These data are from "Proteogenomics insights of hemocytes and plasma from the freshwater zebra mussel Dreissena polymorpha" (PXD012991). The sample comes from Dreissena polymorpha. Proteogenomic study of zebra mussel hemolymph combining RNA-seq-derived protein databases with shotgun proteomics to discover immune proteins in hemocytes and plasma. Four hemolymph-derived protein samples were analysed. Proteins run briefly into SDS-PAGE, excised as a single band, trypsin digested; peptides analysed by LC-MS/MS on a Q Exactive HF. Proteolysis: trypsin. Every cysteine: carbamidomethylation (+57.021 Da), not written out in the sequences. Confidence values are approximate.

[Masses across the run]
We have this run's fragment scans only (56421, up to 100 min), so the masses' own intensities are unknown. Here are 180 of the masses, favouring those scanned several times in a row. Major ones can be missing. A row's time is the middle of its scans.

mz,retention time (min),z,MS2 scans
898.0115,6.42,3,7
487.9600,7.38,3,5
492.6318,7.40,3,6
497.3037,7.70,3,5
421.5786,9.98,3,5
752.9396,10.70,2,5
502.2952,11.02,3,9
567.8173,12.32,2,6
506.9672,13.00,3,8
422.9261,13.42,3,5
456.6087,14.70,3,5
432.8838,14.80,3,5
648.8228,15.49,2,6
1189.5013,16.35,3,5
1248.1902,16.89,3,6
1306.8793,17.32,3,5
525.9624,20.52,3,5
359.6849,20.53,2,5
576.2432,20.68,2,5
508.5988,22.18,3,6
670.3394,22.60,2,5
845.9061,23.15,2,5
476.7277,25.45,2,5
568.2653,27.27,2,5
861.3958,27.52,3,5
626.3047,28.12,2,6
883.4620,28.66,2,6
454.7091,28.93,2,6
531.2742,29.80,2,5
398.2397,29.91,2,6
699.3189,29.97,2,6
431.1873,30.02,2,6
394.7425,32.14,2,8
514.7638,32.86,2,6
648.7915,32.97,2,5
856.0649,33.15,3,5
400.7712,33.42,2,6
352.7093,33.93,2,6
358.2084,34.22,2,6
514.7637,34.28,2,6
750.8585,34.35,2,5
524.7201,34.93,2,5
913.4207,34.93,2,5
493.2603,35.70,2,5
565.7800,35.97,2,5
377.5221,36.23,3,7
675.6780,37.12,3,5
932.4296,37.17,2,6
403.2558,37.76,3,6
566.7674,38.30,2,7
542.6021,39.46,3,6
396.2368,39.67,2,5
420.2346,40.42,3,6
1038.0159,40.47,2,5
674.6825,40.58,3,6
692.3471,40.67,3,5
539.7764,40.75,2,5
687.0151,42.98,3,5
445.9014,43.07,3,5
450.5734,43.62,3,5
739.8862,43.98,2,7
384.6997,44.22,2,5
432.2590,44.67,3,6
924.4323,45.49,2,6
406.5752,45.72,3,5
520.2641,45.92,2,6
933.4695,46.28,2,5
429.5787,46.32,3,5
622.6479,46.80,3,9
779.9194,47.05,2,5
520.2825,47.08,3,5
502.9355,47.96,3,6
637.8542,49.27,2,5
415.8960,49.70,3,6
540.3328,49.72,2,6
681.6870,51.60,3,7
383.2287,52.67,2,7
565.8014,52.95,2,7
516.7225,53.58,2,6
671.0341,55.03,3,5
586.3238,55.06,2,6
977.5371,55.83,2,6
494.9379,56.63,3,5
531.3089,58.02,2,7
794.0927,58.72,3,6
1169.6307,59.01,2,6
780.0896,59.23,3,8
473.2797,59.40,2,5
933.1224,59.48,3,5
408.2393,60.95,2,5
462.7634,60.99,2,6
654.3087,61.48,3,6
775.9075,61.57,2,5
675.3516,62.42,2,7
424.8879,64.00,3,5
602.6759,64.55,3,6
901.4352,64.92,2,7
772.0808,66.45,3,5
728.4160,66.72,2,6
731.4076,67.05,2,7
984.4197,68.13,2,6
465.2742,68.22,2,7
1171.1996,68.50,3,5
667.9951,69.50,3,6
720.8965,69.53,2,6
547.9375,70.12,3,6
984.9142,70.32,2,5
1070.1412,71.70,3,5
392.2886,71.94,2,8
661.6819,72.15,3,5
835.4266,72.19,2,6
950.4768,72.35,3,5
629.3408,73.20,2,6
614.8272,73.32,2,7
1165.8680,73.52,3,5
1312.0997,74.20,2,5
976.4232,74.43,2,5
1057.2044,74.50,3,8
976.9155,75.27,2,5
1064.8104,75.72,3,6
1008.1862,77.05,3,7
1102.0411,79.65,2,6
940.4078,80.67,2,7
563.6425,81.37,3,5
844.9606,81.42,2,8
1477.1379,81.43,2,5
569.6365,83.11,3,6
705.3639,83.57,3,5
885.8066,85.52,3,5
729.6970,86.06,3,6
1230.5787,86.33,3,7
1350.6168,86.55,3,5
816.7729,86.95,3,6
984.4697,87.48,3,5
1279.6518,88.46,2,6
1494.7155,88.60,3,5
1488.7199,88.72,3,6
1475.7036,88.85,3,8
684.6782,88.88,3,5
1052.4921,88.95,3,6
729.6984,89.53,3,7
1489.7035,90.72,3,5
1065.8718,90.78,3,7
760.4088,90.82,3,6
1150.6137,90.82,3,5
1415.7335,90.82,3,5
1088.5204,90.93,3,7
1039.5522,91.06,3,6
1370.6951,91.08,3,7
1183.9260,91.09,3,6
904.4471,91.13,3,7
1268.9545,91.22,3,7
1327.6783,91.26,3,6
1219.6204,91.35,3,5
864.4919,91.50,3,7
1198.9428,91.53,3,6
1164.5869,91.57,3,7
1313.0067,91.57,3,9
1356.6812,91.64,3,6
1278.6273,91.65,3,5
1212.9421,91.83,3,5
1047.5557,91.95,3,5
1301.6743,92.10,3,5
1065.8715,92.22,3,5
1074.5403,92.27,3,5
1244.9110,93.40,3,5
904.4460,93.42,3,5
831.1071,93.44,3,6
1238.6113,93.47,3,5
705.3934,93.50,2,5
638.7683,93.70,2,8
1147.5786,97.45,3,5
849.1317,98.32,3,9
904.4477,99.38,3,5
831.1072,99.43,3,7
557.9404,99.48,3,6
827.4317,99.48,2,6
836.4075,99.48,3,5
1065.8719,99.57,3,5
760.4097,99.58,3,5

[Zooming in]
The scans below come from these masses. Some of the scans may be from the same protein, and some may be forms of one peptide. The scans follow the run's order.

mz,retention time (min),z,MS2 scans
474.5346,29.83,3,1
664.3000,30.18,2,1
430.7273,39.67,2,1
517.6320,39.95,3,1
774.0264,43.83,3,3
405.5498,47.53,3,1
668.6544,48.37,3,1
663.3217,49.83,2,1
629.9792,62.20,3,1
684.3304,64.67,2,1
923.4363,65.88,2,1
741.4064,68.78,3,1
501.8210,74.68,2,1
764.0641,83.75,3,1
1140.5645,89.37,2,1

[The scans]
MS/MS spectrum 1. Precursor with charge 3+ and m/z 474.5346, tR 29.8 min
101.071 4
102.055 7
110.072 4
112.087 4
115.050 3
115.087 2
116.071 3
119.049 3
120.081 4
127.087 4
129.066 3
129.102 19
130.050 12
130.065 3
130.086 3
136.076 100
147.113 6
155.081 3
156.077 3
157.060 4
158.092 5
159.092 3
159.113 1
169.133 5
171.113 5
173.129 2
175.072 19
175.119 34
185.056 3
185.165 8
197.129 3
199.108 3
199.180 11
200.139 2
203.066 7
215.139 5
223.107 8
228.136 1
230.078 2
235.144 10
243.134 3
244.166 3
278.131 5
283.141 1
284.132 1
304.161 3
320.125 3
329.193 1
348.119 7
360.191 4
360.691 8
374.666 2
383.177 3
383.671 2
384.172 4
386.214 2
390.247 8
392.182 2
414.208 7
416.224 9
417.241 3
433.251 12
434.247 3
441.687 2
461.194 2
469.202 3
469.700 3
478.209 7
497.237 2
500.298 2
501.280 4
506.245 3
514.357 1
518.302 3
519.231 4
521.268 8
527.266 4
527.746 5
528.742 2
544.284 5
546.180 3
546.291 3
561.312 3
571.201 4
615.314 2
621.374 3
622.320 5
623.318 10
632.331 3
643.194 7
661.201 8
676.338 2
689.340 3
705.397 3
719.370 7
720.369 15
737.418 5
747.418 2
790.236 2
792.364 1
Matched peaks: nothing assigned
Rank 1: no reliable match

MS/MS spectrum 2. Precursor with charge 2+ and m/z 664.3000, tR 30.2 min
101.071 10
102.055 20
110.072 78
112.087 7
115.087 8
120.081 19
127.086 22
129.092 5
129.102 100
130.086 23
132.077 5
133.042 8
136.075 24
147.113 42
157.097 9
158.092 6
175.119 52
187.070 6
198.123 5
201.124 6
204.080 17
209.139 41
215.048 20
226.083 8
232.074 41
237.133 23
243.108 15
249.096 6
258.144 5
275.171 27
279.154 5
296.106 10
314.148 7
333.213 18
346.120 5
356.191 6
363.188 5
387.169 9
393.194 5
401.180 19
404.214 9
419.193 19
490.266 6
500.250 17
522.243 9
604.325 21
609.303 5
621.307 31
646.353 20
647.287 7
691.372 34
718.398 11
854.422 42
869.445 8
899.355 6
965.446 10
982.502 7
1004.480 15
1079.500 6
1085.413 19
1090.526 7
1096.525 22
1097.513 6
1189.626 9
Matched peaks: {"147.11": "y1 +K", "275.17": "y3 +GA", "404.21": "y4 +E", "604.33": "y6 +SL", "691.37": "y7 +S", "854.42": "y8 +Y", "1096.53": "y10 +NQ", "232.07": "b2 +AC", "346.12": "b3 +N", "129.10": "y1-H2O", "130.09": "y1-NH3", "201.12": "y2-NH3", "258.14": "y3-NH3", "965.45": "y9-NH3", "1079.50": "y10-NH3", "204.08": "a2", "101.07": "imm. Q", "102.06": "imm. E", "133.04": "imm. C(cam)", "136.08": "imm. Y"}
Rank 1: ACNQYSSLEGAK (99%)

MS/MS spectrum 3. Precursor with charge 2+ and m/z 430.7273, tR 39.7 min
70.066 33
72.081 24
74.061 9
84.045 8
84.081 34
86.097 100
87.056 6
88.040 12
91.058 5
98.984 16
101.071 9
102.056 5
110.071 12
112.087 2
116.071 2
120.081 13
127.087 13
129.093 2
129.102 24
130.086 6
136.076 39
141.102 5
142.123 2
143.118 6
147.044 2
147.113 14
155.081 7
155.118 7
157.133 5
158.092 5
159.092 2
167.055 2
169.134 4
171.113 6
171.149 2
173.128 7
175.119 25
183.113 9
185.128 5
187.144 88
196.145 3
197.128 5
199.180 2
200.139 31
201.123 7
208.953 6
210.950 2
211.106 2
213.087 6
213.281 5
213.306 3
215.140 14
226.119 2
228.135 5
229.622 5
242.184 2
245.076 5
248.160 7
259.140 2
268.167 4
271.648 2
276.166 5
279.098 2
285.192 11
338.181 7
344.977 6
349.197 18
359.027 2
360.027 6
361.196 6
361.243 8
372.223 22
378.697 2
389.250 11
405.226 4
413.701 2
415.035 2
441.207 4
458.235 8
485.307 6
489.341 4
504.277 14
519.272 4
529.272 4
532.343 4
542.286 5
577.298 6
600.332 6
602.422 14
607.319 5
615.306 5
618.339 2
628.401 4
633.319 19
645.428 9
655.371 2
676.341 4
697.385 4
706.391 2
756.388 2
Matched peaks: {"175.12": "y1 +R", "276.17": "y2 +T", "389.25": "y3 +L", "504.28": "y4 +D", "633.32": "y5 +E", "228.14": "b2 +NL", "158.09": "y1-NH3", "259.14": "y2-NH3", "372.22": "y3-NH3", "615.31": "y5-H2O", "211.11": "b2-NH3", "87.06": "a1", "200.14": "a2", "74.06": "imm. T", "84.05": "imm. E-H2O", "86.10": "imm. L/I", "88.04": "imm. D", "102.06": "imm. E", "112.09": "imm. R-NH3"}
Rank 1: NLEDLTR (75%); or other (25%)

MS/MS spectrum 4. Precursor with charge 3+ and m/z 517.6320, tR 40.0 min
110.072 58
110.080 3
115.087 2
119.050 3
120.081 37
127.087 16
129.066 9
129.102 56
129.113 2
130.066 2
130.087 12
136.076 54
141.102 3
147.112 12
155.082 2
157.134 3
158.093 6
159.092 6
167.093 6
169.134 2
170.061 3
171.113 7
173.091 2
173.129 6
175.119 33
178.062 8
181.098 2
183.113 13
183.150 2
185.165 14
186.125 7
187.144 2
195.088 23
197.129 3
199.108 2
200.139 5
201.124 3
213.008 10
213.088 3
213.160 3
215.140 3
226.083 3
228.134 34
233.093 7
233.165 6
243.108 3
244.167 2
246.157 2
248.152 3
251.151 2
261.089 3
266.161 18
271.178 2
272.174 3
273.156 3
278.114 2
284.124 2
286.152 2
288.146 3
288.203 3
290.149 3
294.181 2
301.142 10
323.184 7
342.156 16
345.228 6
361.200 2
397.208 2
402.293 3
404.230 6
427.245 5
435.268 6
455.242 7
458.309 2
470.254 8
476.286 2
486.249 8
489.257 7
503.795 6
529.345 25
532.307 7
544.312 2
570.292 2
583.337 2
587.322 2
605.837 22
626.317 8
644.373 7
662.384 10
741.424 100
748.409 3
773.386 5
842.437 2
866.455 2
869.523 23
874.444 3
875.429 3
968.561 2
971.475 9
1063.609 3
Matched peaks: {"175.12": "y1 +R", "246.16": "y2 +A", "345.23": "y3 +V", "458.31": "y4 +I", "529.35": "y5 +A", "644.37": "y6 +D", "741.42": "y7 +P", "869.52": "y8 +K", "435.27": "y8^2+", "503.80": "y9^2+ +H", "1063.61": "y10 +G", "532.31": "y10^2+", "605.84": "y11^2+ +F", "662.38": "y12^2+ +I", "129.07": "b2 +GA", "228.13": "b3 +V", "158.09": "y1-NH3", "200.14": "a3", "167.09": "int GH-CO", "171.11": "int AV", "185.17": "int VI-CO", "195.09": "int GH", "213.09": "int PD", "213.16": "int VI", "266.16": "int HK", "284.12": "int PDA", "323.18": "int GHK", "342.16": "int FGH", "397.21": "int PDAI", "455.24": "int IFGH", "470.25": "int FGHK", "110.07": "imm. H", "120.08": "imm. F", "129.11": "imm. R"}
Rank 1: GAVIFGHKPDAIVAR (99%)

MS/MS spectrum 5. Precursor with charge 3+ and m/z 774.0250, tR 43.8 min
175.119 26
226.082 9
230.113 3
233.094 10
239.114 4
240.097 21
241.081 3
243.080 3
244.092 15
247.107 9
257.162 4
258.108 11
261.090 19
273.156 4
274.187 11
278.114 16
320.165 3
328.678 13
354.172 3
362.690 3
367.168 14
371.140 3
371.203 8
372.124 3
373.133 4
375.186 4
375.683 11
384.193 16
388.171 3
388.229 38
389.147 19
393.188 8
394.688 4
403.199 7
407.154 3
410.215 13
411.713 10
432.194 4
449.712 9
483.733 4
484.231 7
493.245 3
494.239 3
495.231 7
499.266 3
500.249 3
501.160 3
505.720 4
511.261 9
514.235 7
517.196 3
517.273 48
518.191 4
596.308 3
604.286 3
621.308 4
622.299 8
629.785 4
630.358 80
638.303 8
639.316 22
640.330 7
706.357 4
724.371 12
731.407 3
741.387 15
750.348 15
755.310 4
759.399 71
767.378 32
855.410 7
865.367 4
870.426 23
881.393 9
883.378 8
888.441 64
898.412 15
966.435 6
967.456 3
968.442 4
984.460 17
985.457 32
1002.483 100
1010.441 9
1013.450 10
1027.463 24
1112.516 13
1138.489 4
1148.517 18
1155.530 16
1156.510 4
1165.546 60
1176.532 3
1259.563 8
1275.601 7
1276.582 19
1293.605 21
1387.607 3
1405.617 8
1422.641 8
Matched peaks: nothing assigned
Rank 1: no peptide assigned

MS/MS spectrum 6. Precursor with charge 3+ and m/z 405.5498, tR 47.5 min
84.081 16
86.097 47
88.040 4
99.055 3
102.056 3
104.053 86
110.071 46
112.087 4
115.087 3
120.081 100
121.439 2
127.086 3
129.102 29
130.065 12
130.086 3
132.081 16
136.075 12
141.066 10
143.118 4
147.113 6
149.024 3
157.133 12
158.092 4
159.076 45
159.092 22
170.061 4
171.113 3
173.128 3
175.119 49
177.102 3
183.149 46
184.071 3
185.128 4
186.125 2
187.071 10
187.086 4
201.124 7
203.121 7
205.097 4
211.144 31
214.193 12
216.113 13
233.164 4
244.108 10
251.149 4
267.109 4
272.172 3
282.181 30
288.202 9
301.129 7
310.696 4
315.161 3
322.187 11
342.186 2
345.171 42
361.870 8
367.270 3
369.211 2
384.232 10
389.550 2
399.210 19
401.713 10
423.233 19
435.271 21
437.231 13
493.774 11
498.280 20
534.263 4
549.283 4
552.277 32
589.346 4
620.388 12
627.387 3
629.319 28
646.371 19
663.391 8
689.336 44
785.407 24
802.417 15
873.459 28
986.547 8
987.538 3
Matched peaks: {"175.12": "y1 +R", "322.19": "y2 +F", "423.23": "y3 +T", "552.28": "y4 +E", "689.34": "y5 +H", "345.17": "y5^2+", "802.42": "y6 +I", "401.71": "y6^2+", "873.46": "y7 +A", "437.23": "y7^2+", "986.55": "y8 +L", "493.77": "y8^2+", "361.87": "y9^3+ +P", "342.19": "b3 +MPL", "158.09": "y1-NH3", "534.26": "y4-H2O", "157.13": "int LA-CO", "183.15": "int PL-CO", "185.13": "int LA", "211.14": "int PL", "251.15": "int IH", "267.11": "int HE", "282.18": "int PLA", "435.27": "int LAIH", "86.10": "imm. L/I", "102.06": "imm. E", "104.05": "imm. M", "110.07": "imm. H", "112.09": "imm. R-NH3", "120.08": "imm. F"}
Rank 1: MPLAIHETFR (99%)
Looks chimeric with: DAGWGVMVSHR/3 at m/z 405.53, with b2 187.07, y3 399.21, y4 498.28, y5 629.32, y7 785.41

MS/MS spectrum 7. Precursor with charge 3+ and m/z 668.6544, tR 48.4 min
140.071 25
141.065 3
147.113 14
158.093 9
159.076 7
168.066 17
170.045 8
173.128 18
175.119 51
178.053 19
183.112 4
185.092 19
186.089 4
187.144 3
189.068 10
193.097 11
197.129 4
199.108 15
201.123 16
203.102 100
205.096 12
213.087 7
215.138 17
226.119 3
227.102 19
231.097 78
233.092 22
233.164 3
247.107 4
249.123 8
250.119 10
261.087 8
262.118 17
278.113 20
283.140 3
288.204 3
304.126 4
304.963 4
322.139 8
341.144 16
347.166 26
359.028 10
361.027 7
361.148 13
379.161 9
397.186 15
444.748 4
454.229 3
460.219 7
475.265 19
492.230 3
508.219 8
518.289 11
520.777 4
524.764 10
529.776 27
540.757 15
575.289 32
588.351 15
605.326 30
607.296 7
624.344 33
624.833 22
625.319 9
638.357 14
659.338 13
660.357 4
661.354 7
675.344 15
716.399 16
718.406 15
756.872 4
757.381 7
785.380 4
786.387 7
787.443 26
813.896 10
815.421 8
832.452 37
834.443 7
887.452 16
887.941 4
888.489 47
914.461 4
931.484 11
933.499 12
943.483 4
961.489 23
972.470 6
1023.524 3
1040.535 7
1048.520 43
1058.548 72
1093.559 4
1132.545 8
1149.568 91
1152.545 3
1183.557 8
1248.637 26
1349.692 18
Matched peaks: {"175.12": "y1 +R", "347.17": "y3 +GD", "475.27": "y4 +K", "588.35": "y5 +L", "716.40": "y6 +Q", "787.44": "y7 +A", "888.49": "y8 +T", "444.75": "y8^2+", "1048.52": "y9 +C", "524.76": "y9^2+", "1149.57": "y10 +T", "575.29": "y10^2+", "1248.64": "y11 +V", "1349.69": "y12 +T", "675.34": "y12^2+", "756.87": "y13^2+ +Y", "785.38": "y14^2+ +G", "813.90": "y15^2+ +G", "231.10": "b2 +TE", "158.09": "y1-NH3", "1132.55": "y10-NH3", "213.09": "b2-H2O", "203.10": "a2", "173.13": "int TV-CO", "183.11": "int TV-H2O", "201.12": "int TV", "205.10": "int FG", "262.12": "int FGG", "278.11": "int GGY", "304.13": "int GYT-H2O", "322.14": "int GYT", "379.16": "int GGYT"}
Rank 1: TEFGGYTVTCTAQLKGDR (99%)

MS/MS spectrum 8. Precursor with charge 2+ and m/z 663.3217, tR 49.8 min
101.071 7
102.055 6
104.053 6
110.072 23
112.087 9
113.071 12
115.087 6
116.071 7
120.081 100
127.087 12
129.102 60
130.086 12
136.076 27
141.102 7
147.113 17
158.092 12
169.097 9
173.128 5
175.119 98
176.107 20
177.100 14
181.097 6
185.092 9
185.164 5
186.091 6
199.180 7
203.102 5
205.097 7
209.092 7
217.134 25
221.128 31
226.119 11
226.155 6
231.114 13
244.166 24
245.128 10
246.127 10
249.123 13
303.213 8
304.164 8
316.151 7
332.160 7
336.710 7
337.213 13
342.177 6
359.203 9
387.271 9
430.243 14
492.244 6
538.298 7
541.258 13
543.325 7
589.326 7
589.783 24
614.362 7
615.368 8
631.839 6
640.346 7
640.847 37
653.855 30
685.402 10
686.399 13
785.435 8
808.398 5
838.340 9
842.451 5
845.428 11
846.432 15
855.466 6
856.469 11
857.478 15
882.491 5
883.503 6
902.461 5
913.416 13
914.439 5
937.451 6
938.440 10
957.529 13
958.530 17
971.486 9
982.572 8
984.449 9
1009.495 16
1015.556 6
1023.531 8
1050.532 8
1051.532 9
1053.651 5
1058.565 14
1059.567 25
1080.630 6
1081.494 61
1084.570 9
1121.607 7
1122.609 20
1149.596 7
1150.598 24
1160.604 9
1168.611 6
Matched peaks: {"175.12": "y1 +R", "359.20": "y3 +PS", "430.24": "y4 +A", "543.33": "y5 +L", "614.36": "y6 +A", "685.40": "y7 +A", "845.43": "y8 +C", "316.15": "b3 +SDI", "158.09": "y1-NH3", "245.13": "y2-NH3", "342.18": "y3-NH3", "112.09": "imm. R-NH3", "136.08": "imm. Y", "615.37": "y6 M+1", "686.40": "y7 M+1", "846.43": "y8 M+1"}
Rank 1: SDIYCAALAPSR with an M+2 precursor (95%)

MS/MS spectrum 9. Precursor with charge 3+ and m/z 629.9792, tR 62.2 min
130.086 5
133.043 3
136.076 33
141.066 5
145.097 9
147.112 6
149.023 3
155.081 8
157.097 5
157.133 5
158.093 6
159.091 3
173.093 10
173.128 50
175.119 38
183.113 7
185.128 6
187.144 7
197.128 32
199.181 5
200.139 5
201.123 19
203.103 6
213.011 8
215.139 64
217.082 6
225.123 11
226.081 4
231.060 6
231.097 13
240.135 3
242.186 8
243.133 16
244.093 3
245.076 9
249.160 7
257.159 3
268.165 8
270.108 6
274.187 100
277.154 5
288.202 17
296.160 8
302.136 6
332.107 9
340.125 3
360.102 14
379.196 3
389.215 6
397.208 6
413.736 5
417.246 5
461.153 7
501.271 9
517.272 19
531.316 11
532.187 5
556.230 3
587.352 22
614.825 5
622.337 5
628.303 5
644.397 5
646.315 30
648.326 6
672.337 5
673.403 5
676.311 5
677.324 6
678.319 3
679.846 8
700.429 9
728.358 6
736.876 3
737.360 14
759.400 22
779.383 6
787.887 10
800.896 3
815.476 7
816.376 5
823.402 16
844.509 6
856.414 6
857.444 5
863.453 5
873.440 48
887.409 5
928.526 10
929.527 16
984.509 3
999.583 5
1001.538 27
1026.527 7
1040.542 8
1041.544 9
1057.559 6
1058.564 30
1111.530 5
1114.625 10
Matched peaks: {"175.12": "y1 +R", "274.19": "y2 +V", "389.22": "y3 +D", "517.27": "y4 +Q", "646.32": "y5 +E", "759.40": "y6 +I", "873.44": "y7 +N", "1001.54": "y8 +K", "501.27": "y8^2+", "1114.63": "y9 +L", "622.34": "y10^2+ +E", "679.85": "y11^2+ +D", "737.36": "y12^2+ +D", "787.89": "y13^2+ +T", "823.40": "y14^2+ +A", "243.13": "b2 +EL", "887.41": "b8", "158.09": "y1-NH3", "257.16": "y2-NH3", "628.30": "y5-H2O", "856.41": "y7-NH3", "984.51": "y8-NH3", "728.36": "y12-H2O^2+", "225.12": "b2-H2O", "296.16": "b3-H2O", "397.21": "b4-H2O", "1111.53": "b10-H2O", "677.32": "b12-H2O^2+", "215.14": "a2", "145.10": "int AT-CO", "155.08": "int AT-H2O", "157.13": "int LA-CO", "173.09": "int AT", "185.13": "int LA", "217.08": "int TD", "231.06": "int DD", "242.19": "int LK", "244.09": "int QD", "245.08": "int DE", "332.11": "int TDD", "360.10": "int DDE", "461.15": "int TDDE"}
Rank 1: ELATDDELKNIEQDVR (75%); or other (25%)

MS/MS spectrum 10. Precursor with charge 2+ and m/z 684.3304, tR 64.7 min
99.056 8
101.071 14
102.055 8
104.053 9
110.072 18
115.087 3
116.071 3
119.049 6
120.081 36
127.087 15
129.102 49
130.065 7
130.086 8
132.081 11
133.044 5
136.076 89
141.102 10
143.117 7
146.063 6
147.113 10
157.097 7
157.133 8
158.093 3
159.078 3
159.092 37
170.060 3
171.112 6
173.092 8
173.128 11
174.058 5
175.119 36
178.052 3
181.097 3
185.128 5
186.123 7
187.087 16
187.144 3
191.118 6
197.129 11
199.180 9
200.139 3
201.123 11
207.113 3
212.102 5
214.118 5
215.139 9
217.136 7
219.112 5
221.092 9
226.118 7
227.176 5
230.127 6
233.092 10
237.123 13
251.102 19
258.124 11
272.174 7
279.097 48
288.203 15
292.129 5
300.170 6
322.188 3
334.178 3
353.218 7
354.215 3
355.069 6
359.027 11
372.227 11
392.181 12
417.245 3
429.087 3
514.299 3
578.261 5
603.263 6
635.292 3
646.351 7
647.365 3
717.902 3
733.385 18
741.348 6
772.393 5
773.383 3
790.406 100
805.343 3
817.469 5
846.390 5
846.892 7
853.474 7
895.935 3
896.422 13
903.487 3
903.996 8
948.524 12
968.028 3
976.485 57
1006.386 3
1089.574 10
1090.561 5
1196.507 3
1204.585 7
Matched peaks: {"175.12": "y1 +R", "288.20": "y2 +I", "417.25": "y3 +E", "646.35": "y5 +TQ", "733.39": "y6 +S", "790.41": "y7 +G", "976.49": "y8 +W", "1089.57": "y9 +L", "1204.59": "y10 +D", "279.10": "b2 +YD", "392.18": "b3 +L", "578.26": "b4 +W", "158.09": "y1-NH3", "772.39": "y7-H2O", "773.38": "y7-NH3", "805.34": "b7-H2O", "251.10": "a2", "272.17": "int LW-CO", "300.17": "int LW", "101.07": "imm. Q", "102.06": "imm. E", "136.08": "imm. Y", "159.09": "imm. W"}
Rank 1: YDLWGSTQEIR (99%)

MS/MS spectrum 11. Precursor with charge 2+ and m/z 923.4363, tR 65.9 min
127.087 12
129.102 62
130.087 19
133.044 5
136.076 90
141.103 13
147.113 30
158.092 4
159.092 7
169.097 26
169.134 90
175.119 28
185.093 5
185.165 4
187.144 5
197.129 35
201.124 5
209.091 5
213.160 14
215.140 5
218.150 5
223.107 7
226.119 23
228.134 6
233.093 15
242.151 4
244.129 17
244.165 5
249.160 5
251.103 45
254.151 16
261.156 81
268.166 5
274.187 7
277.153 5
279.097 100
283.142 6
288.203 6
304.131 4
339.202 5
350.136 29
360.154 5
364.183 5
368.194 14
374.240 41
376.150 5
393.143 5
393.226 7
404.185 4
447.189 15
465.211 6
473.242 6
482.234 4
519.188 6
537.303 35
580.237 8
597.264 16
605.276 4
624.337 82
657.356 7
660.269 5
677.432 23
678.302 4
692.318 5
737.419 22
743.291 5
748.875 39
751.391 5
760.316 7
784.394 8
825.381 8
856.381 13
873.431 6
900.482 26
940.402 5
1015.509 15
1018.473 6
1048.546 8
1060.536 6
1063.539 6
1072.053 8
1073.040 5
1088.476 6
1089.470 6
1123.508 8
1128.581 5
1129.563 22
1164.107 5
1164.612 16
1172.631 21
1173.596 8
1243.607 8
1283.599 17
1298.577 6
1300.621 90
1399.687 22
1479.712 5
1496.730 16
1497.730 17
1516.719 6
Matched peaks: {"147.11": "y1 +K", "261.16": "y2 +N", "374.24": "y3 +L", "537.30": "y4 +Y", "624.34": "y5 +S", "737.42": "y6 +I", "900.48": "y7 +Y", "1015.51": "y8 +D", "1129.56": "y9 +N", "1243.61": "y10 +N", "1300.62": "y11 +G", "1399.69": "y12 +V", "1496.73": "y13 +P", "748.88": "y13^2+", "784.39": "y14^2+ +A", "279.10": "b2 +YD", "350.14": "b3 +A", "447.19": "b4 +P", "129.10": "y1-H2O", "130.09": "y1-NH3", "244.13": "y2-NH3", "1283.60": "y11-NH3", "1479.71": "y13-NH3", "251.10": "a2", "141.10": "int AP-CO", "169.10": "int AP", "169.13": "int PV-CO", "197.13": "int PV", "201.12": "int IS", "228.13": "int LN", "249.16": "int YI-CO", "254.15": "int PVG", "268.17": "int APV", "277.15": "int YI", "368.19": "int PVGN", "393.14": "int NDY", "482.23": "int PVGNN", "597.26": "int PVGNND", "136.08": "imm. Y", "1497.73": "y13 M+1"}
Rank 1: YDAPVGNNDYISYLNK (99%)

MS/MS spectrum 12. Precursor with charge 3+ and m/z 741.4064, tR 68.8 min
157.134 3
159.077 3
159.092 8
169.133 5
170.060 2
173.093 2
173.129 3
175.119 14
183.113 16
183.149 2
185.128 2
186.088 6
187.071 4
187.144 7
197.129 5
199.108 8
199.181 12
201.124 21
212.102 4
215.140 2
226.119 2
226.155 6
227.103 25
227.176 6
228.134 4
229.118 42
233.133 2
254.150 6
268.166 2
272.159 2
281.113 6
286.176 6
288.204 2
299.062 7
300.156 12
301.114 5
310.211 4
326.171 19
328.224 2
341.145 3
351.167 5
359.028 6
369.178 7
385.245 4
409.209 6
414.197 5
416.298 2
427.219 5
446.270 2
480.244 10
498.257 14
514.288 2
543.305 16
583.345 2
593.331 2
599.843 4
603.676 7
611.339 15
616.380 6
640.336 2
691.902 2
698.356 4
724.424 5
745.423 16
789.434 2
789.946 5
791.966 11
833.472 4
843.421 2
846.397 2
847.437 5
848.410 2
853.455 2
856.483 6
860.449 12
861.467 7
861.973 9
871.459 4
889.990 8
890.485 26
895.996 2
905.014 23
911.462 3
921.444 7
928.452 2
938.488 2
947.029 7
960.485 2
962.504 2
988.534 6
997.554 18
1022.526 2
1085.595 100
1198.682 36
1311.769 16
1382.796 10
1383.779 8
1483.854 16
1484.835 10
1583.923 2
Matched peaks: {"175.12": "y1 +R", "288.20": "y2 +L", "446.27": "y4 +TG", "616.38": "y6 +AV", "745.42": "y7 +E", "860.45": "y8 +D", "988.53": "y9 +K", "1085.60": "y10 +P", "543.31": "y10^2+", "1198.68": "y11 +L", "599.84": "y11^2+", "1311.77": "y12 +I", "1382.80": "y13 +A", "691.90": "y13^2+", "1483.85": "y14 +T", "791.97": "y15^2+ +V", "856.48": "y16^2+ +E", "905.01": "y17^2+ +P", "997.55": "y19^2+ +AN", "229.12": "b2 +LD", "300.16": "b3 +A", "414.20": "b4 +N", "911.46": "b9", "843.42": "y8-NH3", "896.00": "y17-H2O^2+", "201.12": "a2", "272.16": "a3", "157.13": "int AI-CO", "159.08": "int TG", "173.09": "int TA", "185.13": "int AI", "186.09": "int AN", "187.07": "int DA", "199.11": "int PE-CO", "199.18": "int IL-CO", "212.10": "int NP", "226.16": "int PK", "227.10": "int PE", "227.18": "int IL", "268.17": "int TAI-H2O", "286.18": "int TAI", "301.11": "int DAN", "326.17": "int PEV", "341.15": "int NPE", "385.25": "int VTAI", "427.22": "int PEVT", "498.26": "int PEVTA", "611.34": "int PEVTAI", "640.34": "int PKDEAV"}
Rank 1: LDANPEVTAILPKDEAVTGLR (99%)

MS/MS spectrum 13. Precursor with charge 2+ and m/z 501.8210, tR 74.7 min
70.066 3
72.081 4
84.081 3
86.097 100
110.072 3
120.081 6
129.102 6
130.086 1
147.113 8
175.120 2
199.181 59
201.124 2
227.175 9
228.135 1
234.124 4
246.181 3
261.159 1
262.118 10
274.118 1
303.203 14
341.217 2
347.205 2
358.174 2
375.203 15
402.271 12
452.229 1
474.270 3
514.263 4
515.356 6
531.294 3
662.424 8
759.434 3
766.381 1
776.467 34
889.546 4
Matched peaks: {"147.11": "y1 +K", "246.18": "y2 +V", "303.20": "y3 +G", "402.27": "y4 +V", "515.36": "y5 +L", "662.42": "y6 +F", "776.47": "y7 +N", "889.55": "y8 +I", "227.18": "b2 +LI", "341.22": "b3 +N", "129.10": "y1-H2O", "130.09": "y1-NH3", "759.43": "y7-NH3", "199.18": "a2", "228.14": "int IN", "234.12": "int NF-CO", "261.16": "int FL", "262.12": "int NF", "375.20": "int INF", "474.27": "int NFLV", "72.08": "imm. V", "84.08": "imm. K-NH3", "86.10": "imm. L/I", "120.08": "imm. F"}
Rank 1: LINFLVGVK (99%)

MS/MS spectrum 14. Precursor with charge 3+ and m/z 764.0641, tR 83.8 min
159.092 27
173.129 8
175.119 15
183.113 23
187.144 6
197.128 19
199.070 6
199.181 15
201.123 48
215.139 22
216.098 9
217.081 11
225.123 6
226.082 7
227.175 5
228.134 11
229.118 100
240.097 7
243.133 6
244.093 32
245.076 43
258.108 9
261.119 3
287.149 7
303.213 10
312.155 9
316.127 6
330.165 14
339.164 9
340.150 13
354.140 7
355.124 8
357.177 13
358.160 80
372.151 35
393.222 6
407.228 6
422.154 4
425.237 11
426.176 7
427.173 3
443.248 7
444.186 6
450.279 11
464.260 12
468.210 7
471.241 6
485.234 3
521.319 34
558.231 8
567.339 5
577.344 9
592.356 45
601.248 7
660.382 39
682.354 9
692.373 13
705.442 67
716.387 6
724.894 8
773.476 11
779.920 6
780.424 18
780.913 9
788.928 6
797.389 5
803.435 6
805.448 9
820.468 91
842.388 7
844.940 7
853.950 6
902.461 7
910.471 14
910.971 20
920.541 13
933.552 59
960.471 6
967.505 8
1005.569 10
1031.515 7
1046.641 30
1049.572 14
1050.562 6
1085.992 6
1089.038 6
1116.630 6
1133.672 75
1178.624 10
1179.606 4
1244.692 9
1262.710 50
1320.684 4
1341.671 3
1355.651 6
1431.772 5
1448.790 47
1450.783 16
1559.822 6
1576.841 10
Matched peaks: {"303.21": "y2 +RK", "450.28": "y3 +F", "521.32": "y4 +A", "592.36": "y5 +A", "705.44": "y6 +L", "820.47": "y7 +D", "933.55": "y8 +I", "1046.64": "y9 +L", "1133.67": "y10 +S", "567.34": "y10^2+", "1262.71": "y11 +E", "1448.79": "y12 +W", "724.89": "y12^2+", "1576.84": "y13 +Q", "788.93": "y13^2+", "910.47": "y15^2+ +NE", "1089.04": "y18^2+ +DEI", "229.12": "b2 +ID", "358.16": "b3 +E", "471.24": "b4 +I", "842.39": "b7 +NEQ", "803.44": "y7-NH3", "1116.63": "y10-NH3", "1244.69": "y11-H2O", "1431.77": "y12-NH3", "716.39": "y12-NH3^2+", "1559.82": "y13-NH3", "779.92": "y13-H2O^2+", "780.42": "y13-NH3^2+", "844.94": "y14-NH3^2+", "340.15": "b3-H2O", "201.12": "a2", "330.17": "a3", "443.25": "a4", "199.07": "int ES-H2O", "199.18": "int LI-CO", "215.14": "int EI-CO", "216.10": "int NE-CO", "217.08": "int ES", "225.12": "int EI-H2O", "226.08": "int NE-H2O", "227.18": "int LI", "228.13": "int IN", "240.10": "int EQ-H2O", "243.13": "int EI", "244.09": "int NE", "245.08": "int DE", "258.11": "int EQ", "316.13": "int WE", "339.16": "int EIN-H2O", "354.14": "int NEQ-H2O", "357.18": "int EIN", "372.15": "int NEQ", "426.18": "int EQW-H2O", "444.19": "int EQW", "485.23": "int INEQ", "558.23": "int NEQW", "159.09": "imm. W", "910.97": "y15^2+ M+1"}
Rank 1: IDEINEQWESLIDLAAFRK (99%)

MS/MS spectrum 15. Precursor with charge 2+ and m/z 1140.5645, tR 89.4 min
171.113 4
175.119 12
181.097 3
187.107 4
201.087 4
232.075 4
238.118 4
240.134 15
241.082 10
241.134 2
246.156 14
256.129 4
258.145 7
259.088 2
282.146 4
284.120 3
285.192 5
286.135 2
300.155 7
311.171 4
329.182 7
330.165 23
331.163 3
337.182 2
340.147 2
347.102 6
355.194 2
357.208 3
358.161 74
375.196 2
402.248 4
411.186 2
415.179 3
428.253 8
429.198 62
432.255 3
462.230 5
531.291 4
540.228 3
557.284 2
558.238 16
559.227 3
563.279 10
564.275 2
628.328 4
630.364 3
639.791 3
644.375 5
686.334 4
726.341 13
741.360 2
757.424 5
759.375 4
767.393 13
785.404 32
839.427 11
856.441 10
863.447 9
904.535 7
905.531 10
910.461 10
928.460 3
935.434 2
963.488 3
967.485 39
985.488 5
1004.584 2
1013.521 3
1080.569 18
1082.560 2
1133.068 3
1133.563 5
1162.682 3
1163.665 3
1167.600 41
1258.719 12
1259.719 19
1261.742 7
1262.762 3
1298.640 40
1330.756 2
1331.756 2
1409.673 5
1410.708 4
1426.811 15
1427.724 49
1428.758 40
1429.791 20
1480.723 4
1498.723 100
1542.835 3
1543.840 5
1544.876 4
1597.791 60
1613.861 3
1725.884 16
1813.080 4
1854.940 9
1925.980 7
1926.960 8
Matched peaks: nothing assigned
Rank 1: no confident match

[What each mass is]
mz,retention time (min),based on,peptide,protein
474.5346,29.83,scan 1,unlabelled,-
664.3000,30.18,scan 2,ACNQYSSLEGAK,FAD-binding FR-type domain-containing protein (A0A9D4HML9)
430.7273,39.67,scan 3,NLEDLTR (uncertain),-
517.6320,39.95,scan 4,GAVIFGHKPDAIVAR,Heat shock 70 kDa protein 12A (A0A9D4N9N1)
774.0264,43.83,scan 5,unlabelled,-
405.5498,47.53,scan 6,MPLAIHETFR,Heat shock 70 kDa protein 12A (A0A9D4N9N1)
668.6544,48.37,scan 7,TEFGGYTVTCTAQLKGDR,Uncharacterized protein (A0A9D4I6R0)
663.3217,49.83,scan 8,SDIYCAALAPSR with an M+2 precursor,Uncharacterized protein (A0A9D4I6R0)
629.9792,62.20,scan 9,ELATDDELKNIEQDVR (uncertain),-
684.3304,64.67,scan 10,YDLWGSTQEIR,FAD-binding FR-type domain-containing protein (A0A9D4HML9)
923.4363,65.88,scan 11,YDAPVGNNDYISYLNK,Uncharacterized protein (A0A9D4I6R0)
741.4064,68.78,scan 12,LDANPEVTAILPKDEAVTGLR,Uncharacterized protein (A0A9D4I6R0)
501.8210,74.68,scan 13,LINFLVGVK,DBC1/CARP1 catalytically inactive NUDIX hydrolase domain-containing protein (A0A9D4RBN5)
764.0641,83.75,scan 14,IDEINEQWESLIDLAAFRK,Uncharacterized protein (A0A9D4R7E4)
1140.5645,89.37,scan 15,unlabelled,-

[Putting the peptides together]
- Scans 2 and 10: 2 peptides of FAD-binding FR-type domain-containing protein (DPMN_051973, A0A9D4HML9). These scans cover residues 288-298 and 590-601 of its 609 residues.
- Scans 4 and 6: 2 peptides of Heat shock 70 kDa protein 12A (DPMN_014597, A0A9D4N9N1). These scans cover residues 328-337 and 440-454 of its 595 residues.
- Scans 7, 8, 11 and 12: 4 peptides of Uncharacterized protein (DPMN_186676, A0A9D4I6R0). These scans cover residues 112-123, 350-367, 702-717 and 758-778 of its 932 residues.